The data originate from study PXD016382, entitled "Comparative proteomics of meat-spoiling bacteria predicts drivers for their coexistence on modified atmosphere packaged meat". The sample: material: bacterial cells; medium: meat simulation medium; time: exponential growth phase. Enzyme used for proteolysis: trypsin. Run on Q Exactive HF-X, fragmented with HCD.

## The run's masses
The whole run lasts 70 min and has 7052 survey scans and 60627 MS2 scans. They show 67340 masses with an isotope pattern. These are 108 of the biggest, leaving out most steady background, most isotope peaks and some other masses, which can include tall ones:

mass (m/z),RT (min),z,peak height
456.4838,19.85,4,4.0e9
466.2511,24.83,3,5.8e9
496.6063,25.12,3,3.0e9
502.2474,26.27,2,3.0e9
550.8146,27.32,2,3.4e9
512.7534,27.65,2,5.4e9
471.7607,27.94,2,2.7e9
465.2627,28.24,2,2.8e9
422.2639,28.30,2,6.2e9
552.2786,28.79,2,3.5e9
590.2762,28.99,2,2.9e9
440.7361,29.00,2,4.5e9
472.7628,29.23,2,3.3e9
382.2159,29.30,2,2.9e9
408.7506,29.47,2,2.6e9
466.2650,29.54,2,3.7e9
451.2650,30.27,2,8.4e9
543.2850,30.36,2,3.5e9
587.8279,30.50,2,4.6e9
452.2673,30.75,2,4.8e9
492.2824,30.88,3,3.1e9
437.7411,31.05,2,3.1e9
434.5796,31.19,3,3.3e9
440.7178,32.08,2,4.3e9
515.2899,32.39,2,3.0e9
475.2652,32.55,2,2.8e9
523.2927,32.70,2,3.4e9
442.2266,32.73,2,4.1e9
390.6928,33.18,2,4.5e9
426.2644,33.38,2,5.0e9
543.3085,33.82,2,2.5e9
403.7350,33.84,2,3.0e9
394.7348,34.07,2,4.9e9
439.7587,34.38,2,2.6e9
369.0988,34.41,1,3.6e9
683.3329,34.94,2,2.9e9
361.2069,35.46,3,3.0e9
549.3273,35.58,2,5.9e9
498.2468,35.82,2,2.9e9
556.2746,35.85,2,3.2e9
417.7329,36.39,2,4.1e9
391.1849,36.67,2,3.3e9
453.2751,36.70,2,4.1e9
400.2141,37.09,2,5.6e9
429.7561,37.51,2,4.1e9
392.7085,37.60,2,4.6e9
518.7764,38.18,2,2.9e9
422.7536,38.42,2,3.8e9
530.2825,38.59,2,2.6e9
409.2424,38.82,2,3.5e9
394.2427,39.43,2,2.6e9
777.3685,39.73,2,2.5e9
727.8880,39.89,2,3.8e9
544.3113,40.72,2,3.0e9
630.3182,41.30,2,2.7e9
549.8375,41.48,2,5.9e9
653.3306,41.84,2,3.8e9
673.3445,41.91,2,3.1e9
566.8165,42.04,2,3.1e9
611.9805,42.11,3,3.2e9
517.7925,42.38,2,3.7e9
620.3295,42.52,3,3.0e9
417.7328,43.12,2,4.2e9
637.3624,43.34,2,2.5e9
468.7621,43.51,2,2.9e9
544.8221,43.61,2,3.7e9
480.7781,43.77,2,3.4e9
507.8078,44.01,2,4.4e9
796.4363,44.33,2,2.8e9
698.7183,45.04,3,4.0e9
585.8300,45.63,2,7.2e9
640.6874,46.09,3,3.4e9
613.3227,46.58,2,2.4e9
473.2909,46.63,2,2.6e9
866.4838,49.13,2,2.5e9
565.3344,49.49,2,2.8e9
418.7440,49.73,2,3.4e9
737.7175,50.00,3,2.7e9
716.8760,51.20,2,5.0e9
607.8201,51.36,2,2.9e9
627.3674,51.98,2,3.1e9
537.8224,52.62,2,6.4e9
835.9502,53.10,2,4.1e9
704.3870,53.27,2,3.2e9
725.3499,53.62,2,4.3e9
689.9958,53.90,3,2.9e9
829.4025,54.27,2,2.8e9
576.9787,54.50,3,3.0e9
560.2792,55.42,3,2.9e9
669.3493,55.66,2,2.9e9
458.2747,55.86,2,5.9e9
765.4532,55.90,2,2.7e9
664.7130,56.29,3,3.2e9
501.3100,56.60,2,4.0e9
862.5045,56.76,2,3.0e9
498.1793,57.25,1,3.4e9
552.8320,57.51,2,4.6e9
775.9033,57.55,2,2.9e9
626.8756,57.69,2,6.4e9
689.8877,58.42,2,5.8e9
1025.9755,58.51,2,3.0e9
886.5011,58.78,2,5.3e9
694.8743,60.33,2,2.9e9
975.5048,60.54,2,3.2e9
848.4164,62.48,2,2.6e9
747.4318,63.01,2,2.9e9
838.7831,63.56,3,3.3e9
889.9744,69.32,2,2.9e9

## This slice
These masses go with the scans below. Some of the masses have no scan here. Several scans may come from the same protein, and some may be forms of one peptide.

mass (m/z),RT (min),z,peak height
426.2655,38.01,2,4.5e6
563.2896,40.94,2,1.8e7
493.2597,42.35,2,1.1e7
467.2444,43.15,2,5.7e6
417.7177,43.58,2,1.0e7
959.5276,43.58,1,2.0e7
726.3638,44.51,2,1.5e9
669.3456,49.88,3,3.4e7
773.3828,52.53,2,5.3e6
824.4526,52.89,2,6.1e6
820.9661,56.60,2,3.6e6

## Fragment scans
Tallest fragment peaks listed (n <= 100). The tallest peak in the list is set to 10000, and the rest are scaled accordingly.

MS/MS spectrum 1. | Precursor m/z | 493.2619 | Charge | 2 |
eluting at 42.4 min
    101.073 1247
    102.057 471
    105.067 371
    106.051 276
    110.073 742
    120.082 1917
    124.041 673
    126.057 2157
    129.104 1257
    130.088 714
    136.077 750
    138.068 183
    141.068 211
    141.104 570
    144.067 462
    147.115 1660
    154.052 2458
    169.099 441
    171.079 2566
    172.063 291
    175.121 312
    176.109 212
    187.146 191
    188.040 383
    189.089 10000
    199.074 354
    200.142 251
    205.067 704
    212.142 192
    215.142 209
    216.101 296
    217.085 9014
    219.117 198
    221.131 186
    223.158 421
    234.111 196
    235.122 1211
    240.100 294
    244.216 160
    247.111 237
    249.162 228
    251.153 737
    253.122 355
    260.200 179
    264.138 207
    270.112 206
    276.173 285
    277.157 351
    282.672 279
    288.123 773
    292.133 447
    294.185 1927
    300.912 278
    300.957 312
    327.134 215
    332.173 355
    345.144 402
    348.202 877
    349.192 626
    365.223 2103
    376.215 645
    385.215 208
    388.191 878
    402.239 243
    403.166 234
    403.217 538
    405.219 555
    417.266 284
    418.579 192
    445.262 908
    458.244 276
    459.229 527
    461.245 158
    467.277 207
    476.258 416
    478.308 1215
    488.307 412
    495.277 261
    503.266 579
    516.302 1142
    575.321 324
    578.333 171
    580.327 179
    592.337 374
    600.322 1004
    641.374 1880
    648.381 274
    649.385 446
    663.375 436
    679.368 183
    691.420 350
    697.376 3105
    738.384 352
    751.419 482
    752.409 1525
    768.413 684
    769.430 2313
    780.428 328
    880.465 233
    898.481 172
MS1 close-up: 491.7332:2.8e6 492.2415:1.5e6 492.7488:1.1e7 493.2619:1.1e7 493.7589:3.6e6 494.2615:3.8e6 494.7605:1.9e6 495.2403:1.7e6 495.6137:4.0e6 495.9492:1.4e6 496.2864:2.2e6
Fragment annotation: {"101.073": "imm. Q", "102.057": "imm. E", "120.082": "imm. F", "129.104": "y1-H2O", "130.088": "y1-NH3", "136.077": "imm. Y", "147.115": "y1", "189.089": "a2", "199.074": "b2-H2O", "217.085": "b2", "219.117": "int(AF)", "264.138": "int(QY-CO)", "276.173": "y2-H2O", "277.157": "y2-NH3", "292.133": "int(QY)", "294.185": "y2", "327.134": "b3-H2O", "345.144": "b3", "365.223": "y3", "405.219": "int(QYL)", "476.258": "int(QYLA)", "478.308": "y4", "641.374": "y5", "752.409": "y6-NH3", "769.430": "y6", "880.465": "y7-H2O", "898.481": "y7"}
Peptide matches:
1. SEQYLAFK 0.99
Protein: Acetyltransferase (KII88_07050, A0AB35G0K4)

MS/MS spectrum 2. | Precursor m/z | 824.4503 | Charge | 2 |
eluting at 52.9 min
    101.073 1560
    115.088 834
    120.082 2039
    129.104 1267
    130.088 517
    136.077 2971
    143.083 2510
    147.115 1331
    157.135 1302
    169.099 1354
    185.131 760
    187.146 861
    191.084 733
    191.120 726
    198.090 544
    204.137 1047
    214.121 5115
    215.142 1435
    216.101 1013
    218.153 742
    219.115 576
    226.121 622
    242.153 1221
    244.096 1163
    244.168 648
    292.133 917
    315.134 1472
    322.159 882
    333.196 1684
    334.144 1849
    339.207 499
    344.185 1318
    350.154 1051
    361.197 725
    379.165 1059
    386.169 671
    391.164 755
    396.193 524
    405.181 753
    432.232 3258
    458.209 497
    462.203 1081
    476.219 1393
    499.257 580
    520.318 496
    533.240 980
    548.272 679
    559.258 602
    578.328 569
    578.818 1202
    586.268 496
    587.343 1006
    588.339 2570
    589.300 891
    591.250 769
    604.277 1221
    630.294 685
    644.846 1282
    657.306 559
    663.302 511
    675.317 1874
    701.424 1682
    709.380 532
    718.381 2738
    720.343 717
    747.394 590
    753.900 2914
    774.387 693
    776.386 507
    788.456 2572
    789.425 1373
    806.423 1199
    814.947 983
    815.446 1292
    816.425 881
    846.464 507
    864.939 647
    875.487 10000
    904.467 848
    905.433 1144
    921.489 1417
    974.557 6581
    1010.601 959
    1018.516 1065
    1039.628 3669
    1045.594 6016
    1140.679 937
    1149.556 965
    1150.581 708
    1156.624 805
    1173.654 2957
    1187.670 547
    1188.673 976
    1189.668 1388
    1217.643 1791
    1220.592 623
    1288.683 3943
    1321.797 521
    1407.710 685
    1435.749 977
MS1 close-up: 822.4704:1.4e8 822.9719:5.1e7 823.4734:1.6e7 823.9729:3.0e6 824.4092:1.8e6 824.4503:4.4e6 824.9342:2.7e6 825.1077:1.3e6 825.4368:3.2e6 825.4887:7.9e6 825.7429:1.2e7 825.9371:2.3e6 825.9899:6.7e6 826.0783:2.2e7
Fragment annotation: {"101.073": "a1", "129.104": "y1-H2O", "130.088": "y1-NH3", "136.077": "imm. Y", "147.115": "y1", "198.090": "b2-H2O", "216.101": "b2", "218.153": "y2", "379.165": "b3", "520.318": "y9 2+", "588.339": "y5", "591.250": "b5-NH3", "701.424": "y6", "814.947": "p-H2O 2+", "815.446": "p-NH3 2+", "1039.628": "y9", "1140.679": "y10"}
Peptide matches:
1. QSYQTPQIIEQLAK selected as M+1 0.90
Protein: Acetyltransferase (KII88_07050, A0AB35G0K4)

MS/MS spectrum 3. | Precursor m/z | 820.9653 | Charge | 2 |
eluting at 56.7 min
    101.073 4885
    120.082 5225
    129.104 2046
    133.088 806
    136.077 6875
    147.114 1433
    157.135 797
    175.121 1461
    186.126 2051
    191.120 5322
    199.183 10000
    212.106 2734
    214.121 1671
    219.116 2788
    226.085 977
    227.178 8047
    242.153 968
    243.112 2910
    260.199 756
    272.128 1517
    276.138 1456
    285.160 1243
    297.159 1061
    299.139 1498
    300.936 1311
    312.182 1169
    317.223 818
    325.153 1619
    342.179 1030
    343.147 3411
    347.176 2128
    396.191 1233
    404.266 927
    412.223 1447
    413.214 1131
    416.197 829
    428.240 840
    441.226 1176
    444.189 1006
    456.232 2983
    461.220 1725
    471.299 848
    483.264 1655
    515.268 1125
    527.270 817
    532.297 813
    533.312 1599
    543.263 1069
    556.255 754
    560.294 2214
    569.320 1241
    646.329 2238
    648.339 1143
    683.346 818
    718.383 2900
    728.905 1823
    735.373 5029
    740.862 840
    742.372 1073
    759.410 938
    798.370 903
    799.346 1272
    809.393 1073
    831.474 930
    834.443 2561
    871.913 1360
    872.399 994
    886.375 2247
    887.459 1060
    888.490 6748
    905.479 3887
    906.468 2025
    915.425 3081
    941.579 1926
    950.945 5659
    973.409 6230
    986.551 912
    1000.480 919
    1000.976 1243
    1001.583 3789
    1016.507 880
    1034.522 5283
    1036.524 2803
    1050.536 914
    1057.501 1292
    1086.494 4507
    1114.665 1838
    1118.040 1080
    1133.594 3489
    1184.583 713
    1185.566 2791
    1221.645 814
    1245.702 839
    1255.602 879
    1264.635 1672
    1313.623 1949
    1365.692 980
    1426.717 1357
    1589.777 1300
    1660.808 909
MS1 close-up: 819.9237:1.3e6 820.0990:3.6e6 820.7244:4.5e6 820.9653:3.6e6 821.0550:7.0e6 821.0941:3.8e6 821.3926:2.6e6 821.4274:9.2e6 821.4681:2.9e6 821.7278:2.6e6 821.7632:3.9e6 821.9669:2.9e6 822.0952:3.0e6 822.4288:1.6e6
Fragment annotation: {"129.104": "y1-H2O", "147.114": "y1", "157.135": "a2", "260.199": "y2", "527.270": "b5", "718.383": "y7", "728.905": "y14 2+", "831.474": "y8", "888.490": "y9", "1001.583": "y10", "1114.665": "y11", "1245.702": "y12"}
Peptide matches:
1. LAPNMLIGLGTNGEIK 0.90
Protein: Acetyltransferase (KII88_07050, A0AB35G0K4)
Probable second peptide in the scan: AFQNVASFDDTMVEAVSDETRK (3+), giving b2 219.116, b3 347.176, y3 404.266, b4 461.220, y4 533.312, y5 648.339, y6 735.373, y7 834.443, y8 905.479, y9 1034.522, y10 1133.594, y11 1264.635, y12 1365.692

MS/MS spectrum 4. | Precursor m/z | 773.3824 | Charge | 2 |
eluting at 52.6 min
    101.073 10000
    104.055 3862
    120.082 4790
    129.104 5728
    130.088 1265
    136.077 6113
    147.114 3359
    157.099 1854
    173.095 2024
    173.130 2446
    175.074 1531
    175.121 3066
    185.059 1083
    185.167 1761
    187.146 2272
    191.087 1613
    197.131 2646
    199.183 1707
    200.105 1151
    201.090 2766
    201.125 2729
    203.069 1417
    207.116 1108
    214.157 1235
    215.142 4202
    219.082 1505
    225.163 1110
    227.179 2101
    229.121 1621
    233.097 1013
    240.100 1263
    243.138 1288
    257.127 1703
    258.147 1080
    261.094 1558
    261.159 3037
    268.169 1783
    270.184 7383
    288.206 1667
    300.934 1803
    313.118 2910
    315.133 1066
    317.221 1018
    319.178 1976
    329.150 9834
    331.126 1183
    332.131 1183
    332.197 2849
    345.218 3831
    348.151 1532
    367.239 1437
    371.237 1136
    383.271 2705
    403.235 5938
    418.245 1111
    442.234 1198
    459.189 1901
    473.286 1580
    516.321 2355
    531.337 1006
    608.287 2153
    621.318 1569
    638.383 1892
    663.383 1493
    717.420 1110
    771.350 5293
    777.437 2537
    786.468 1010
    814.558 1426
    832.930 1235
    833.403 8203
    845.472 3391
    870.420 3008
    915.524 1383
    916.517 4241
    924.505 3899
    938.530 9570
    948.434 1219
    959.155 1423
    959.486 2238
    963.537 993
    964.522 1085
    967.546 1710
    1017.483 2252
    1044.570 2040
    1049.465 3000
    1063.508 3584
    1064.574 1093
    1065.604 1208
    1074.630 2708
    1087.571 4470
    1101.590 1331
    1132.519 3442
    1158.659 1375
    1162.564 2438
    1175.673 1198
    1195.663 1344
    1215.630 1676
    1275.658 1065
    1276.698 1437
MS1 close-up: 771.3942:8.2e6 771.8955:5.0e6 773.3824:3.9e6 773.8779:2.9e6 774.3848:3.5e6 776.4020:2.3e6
Fragment annotation: {"101.073": "imm. Q", "120.082": "imm. F", "129.104": "y1-H2O", "130.088": "y1-NH3", "136.077": "imm. Y", "147.114": "y1", "175.074": "a2", "185.059": "b2-H2O", "203.069": "b2", "257.127": "int(AAN)", "261.159": "y2", "313.118": "b3-H2O", "331.126": "b3", "332.197": "y3", "403.235": "y4", "459.189": "b4", "516.321": "y5", "777.437": "y7", "924.505": "y8", "1087.571": "y9", "1215.630": "y10"}
Peptide matches:
1. DSQQYFNFIAANK 0.99
Protein: Lipoprotein (KII88_09380, A0AB35G218)
Probable second peptide in the scan: VEDTGQAGAWLVSGR (2+), giving y1 175.121, b2 229.121, y3 319.178, y4 418.245, y8 845.472, y9 916.517, y10 1044.570, y11 1101.590

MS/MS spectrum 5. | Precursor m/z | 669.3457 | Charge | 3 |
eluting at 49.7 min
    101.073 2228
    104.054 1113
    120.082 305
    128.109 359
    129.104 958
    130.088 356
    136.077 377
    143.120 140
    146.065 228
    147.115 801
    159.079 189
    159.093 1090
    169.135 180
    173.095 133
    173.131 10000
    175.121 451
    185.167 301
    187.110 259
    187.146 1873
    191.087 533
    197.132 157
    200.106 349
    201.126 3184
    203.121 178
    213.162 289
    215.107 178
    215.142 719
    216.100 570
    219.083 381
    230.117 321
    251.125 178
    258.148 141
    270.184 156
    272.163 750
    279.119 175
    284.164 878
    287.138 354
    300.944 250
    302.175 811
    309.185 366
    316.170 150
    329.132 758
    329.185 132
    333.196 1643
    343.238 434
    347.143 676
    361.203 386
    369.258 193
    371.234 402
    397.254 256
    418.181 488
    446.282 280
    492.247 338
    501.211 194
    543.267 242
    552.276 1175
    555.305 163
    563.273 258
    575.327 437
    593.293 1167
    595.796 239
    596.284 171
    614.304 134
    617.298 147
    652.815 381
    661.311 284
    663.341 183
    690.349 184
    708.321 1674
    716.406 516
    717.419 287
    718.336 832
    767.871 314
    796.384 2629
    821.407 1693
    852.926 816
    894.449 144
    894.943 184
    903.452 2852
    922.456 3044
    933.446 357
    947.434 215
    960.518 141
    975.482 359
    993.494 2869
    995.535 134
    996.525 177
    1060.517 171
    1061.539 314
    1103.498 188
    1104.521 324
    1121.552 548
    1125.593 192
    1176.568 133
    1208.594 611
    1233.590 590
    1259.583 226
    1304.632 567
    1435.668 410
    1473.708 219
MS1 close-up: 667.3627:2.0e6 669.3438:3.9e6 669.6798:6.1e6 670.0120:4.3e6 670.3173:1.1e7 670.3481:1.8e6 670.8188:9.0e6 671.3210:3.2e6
Fragment annotation: {"104.054": "imm. M", "129.104": "y1-H2O", "130.088": "y1-NH3", "147.115": "y1", "159.093": "imm. W", "173.131": "a2", "187.146": "int(TI-CO)", "197.132": "int(TI-H2O)", "201.126": "b2", "215.142": "int(TI)", "270.184": "int(IGV)", "272.163": "int(TIG)", "284.164": "b3-H2O", "302.175": "b3", "316.170": "y2-NH3", "333.196": "y2", "371.234": "int(VTIG)", "446.282": "y3", "575.327": "y4", "617.298": "y10 2+", "652.815": "y11 2+", "663.341": "p-H2O 3+", "690.349": "y5", "718.336": "y12 2+", "767.871": "y13 2+", "796.384": "y14 2+", "852.926": "y15 2+", "894.449": "y16-H2O 2+", "894.943": "y16-NH3 2+", "903.452": "y16 2+", "933.446": "y7", "1061.539": "y8", "1176.568": "y9", "1233.590": "y10", "1304.632": "y11", "1435.668": "y12"}
Peptide matches:
1. TVTIGVMAGDKNEDEIWK 0.99
Protein: Lipoprotein (KII88_09380, A0AB35G218)
Probable second peptide in the scan: MSQATLDTMWR (2+), giving y1 175.121, b2 219.083, b3 347.143, y2 361.203, b4 418.181, y3 492.247, y4 593.293, y5 708.321, y6 821.407, y7 922.456, y8 993.494, y9 1121.552, y10 1208.594

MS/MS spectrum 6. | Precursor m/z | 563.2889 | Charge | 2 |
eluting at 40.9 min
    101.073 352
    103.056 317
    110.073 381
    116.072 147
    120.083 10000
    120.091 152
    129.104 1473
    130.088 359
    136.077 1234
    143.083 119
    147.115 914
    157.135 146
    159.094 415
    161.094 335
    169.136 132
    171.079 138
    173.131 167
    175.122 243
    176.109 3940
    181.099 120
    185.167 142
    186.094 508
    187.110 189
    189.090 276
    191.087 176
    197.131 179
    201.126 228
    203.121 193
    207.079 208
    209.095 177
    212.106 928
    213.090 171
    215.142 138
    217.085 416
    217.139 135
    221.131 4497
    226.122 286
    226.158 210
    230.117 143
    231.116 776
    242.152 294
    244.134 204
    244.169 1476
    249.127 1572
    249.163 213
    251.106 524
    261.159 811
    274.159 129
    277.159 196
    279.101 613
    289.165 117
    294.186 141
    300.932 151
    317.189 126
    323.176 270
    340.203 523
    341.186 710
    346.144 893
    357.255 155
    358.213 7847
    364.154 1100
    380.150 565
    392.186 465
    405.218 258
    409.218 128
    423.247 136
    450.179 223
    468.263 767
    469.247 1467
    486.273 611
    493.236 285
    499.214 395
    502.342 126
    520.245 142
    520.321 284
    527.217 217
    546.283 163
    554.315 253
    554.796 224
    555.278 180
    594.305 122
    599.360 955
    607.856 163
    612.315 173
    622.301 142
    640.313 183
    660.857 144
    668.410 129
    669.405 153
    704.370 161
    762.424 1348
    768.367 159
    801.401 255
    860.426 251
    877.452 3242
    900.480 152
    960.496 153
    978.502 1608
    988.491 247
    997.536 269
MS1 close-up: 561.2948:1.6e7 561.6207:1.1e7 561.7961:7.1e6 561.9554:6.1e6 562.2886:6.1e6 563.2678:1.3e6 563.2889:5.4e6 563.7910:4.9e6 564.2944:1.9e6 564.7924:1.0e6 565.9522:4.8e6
Fragment annotation: {"101.073": "imm. Q", "120.083": "imm. F", "129.104": "y1-H2O", "130.088": "y1-NH3", "136.077": "imm. Y", "147.115": "y1", "189.090": "int(TD-CO)", "212.106": "int(PN)", "217.085": "int(TD)", "221.131": "a2", "226.122": "int(QP)", "231.116": "b2-H2O", "242.152": "int(LQ)", "244.134": "y2-NH3", "249.127": "b2", "249.163": "int(YL-CO)", "251.106": "int(DY-CO)", "261.159": "y2", "277.159": "int(YL)", "279.101": "int(DY)", "340.203": "y3-H2O", "341.186": "y3-NH3", "346.144": "b3-H2O", "358.213": "y3", "364.154": "b3", "380.150": "int(TDY)", "392.186": "int(DYL)", "405.218": "int(YLQ)", "468.263": "y4-H2O", "469.247": "y4-NH3", "486.273": "y4", "493.236": "int(TDYL)", "520.245": "int(DYLQ)", "527.217": "b4", "599.360": "y5", "622.301": "b5-H2O", "762.424": "y6", "768.367": "b6", "860.426": "y7-NH3", "877.452": "y7", "960.496": "y8-H2O", "978.502": "y8"}
Peptide matches:
1. FTDYLQPNK 0.99
Protein: Lipoprotein (KII88_09380, A0AB35G218)

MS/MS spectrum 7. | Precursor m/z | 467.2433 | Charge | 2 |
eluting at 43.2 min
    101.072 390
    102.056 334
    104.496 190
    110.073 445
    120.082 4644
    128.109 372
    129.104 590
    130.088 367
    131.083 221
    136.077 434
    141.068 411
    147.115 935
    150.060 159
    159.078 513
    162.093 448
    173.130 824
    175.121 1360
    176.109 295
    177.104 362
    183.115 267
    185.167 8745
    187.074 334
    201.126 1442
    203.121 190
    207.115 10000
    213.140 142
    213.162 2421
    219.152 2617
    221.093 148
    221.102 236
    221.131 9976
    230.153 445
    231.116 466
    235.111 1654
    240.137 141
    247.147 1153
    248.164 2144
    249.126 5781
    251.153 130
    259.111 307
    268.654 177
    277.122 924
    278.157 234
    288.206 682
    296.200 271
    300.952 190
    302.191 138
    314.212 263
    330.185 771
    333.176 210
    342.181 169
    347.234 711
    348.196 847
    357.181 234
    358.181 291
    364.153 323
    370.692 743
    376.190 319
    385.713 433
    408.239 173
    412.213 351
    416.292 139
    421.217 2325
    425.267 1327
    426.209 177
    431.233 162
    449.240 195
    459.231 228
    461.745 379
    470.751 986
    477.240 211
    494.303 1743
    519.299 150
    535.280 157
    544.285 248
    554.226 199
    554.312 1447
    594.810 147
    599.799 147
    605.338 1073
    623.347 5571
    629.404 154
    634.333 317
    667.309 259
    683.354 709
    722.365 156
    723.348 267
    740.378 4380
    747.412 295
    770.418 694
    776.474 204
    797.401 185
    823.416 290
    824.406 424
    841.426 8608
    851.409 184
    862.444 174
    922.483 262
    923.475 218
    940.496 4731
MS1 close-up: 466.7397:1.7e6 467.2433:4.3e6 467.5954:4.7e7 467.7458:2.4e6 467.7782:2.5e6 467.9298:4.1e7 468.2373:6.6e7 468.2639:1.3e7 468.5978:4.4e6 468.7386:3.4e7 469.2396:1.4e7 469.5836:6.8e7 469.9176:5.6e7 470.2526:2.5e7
Fragment annotation: {"101.072": "imm. Q", "129.104": "y1-H2O", "130.088": "y1-NH3", "147.115": "y1", "159.078": "a2", "187.074": "b2", "278.157": "y2", "519.299": "y4", "634.333": "y5", "747.412": "y6", "862.444": "y7"}
Peptide matches:
1. ADLDQIMK 0.85
Protein: Acetyltransferase (KII88_07050, A0AB35G0K4)
Probable second peptide in the scan: LVTFVTGEEHIR (3+), giving y1 175.121, b2 213.162, y2 288.206, b3 314.212, y3 425.267, y4 554.312, y5 683.354, y6 740.378, y7 841.426, y8 940.496

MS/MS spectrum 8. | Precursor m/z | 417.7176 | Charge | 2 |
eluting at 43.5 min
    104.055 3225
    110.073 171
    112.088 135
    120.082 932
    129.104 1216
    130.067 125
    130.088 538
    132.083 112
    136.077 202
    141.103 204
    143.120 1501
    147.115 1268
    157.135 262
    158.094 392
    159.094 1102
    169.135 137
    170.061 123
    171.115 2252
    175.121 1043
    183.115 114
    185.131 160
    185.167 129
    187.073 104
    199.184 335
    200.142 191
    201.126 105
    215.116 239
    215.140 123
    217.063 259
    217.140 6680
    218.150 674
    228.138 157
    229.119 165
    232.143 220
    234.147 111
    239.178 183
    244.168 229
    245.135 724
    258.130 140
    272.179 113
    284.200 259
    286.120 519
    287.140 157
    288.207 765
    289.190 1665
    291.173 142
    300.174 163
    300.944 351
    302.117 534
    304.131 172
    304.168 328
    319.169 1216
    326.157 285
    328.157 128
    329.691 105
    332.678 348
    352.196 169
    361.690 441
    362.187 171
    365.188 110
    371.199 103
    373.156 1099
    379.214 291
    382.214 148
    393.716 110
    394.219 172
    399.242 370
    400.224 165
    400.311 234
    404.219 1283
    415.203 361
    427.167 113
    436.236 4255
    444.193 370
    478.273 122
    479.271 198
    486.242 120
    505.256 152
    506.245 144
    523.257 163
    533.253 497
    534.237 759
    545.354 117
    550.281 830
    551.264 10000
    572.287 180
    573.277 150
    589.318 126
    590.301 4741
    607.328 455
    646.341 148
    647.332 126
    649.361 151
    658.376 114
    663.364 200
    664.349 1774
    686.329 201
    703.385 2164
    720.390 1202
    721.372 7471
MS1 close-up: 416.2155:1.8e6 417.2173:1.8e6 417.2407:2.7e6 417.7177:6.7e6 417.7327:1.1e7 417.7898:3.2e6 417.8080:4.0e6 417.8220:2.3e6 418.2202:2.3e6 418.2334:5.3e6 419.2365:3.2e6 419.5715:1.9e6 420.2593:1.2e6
Fragment annotation: {"104.055": "imm. M", "129.104": "y1-H2O", "130.088": "y1-NH3", "147.115": "y1", "159.094": "imm. W", "200.142": "y2-H2O", "201.126": "y2-NH3", "217.140": "a2", "218.150": "y2", "245.135": "b2", "287.140": "y5-NH3 2+", "289.190": "y3", "352.196": "y6 2+", "373.156": "int(WDA)", "404.219": "y4", "415.203": "int(LWD)", "444.193": "int(WDAA)", "486.242": "int(LWDA)", "572.287": "y5-H2O", "573.277": "y5-NH3", "590.301": "y5", "703.385": "y6"}
Peptide matches:
1. MLWDAAK 0.99
Protein: Acetyltransferase (KII88_07050, A0AB35G0K4)
Probable second peptide in the scan: IGINGFGR (2+), giving b2 171.115, y1 175.121, y2 232.143, b3 284.200, y3 379.214, y4 436.236, y5 550.281, y6 663.364, y7 720.390

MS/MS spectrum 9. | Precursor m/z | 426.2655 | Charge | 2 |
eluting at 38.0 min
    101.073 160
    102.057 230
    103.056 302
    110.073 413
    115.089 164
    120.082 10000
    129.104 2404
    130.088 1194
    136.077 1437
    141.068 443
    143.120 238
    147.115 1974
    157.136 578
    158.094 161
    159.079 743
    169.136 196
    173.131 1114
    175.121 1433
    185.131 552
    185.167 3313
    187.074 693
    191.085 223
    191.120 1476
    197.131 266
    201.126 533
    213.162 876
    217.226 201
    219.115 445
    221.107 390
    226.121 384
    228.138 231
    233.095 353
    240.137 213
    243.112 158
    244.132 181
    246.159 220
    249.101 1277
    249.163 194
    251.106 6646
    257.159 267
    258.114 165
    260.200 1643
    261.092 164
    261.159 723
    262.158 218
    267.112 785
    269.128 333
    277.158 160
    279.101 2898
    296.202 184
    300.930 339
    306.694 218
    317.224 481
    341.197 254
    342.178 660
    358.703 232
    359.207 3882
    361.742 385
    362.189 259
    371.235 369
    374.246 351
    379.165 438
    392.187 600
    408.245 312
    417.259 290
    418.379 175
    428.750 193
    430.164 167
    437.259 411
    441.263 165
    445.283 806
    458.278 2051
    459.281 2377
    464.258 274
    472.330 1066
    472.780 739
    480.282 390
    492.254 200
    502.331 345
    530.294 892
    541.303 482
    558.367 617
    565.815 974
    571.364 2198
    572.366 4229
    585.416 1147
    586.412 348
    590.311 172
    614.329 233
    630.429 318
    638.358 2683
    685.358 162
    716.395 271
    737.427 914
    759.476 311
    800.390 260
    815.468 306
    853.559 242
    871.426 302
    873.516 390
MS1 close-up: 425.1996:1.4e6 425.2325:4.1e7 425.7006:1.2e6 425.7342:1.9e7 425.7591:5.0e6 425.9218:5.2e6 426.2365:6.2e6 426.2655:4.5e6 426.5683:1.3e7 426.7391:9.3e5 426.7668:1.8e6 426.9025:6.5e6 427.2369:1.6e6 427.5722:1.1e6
Fragment annotation: {"129.104": "y1-H2O", "130.088": "y1-NH3", "136.077": "imm. Y", "147.115": "y1", "185.167": "a2", "213.162": "b2", "260.200": "y2", "317.224": "y3", "371.235": "b4", "638.358": "y6", "737.427": "y7"}
Peptide matches:
1. IVSAYGLK selected as M+1 0.85
Protein: Acetyltransferase (KII88_07050, A0AB35G0K4)

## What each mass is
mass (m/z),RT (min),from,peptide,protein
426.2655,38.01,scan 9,IVSAYGLK selected as M+1,Acetyltransferase (A0AB35G0K4)
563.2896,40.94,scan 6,FTDYLQPNK,Lipoprotein (A0AB35G218)
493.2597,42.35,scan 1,SEQYLAFK,Acetyltransferase (A0AB35G0K4)
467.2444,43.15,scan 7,ADLDQIMK,Acetyltransferase (A0AB35G0K4)
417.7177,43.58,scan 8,MLWDAAK,Acetyltransferase (A0AB35G0K4)
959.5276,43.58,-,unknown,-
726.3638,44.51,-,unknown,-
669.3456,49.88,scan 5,TVTIGVMAGDKNEDEIWK,Lipoprotein (A0AB35G218)
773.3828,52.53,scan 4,DSQQYFNFIAANK,Lipoprotein (A0AB35G218)
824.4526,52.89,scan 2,QSYQTPQIIEQLAK selected as M+1,Acetyltransferase (A0AB35G0K4)
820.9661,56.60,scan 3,LAPNMLIGLGTNGEIK,Acetyltransferase (A0AB35G0K4)

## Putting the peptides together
- Scans 1, 2, 3, 7, 8 and 9: 6 peptides of Acetyltransferase (KII88_07050, A0AB35G0K4). These scans cover residues 444-459, 494-507, 511-526, 528-535 and 562-568 of its 619 residues.
- Scans 4, 5 and 6: 3 peptides of Lipoprotein (KII88_09380, A0AB35G218). These scans cover residues 35-52, 71-79 and 228-240 of its 280 residues.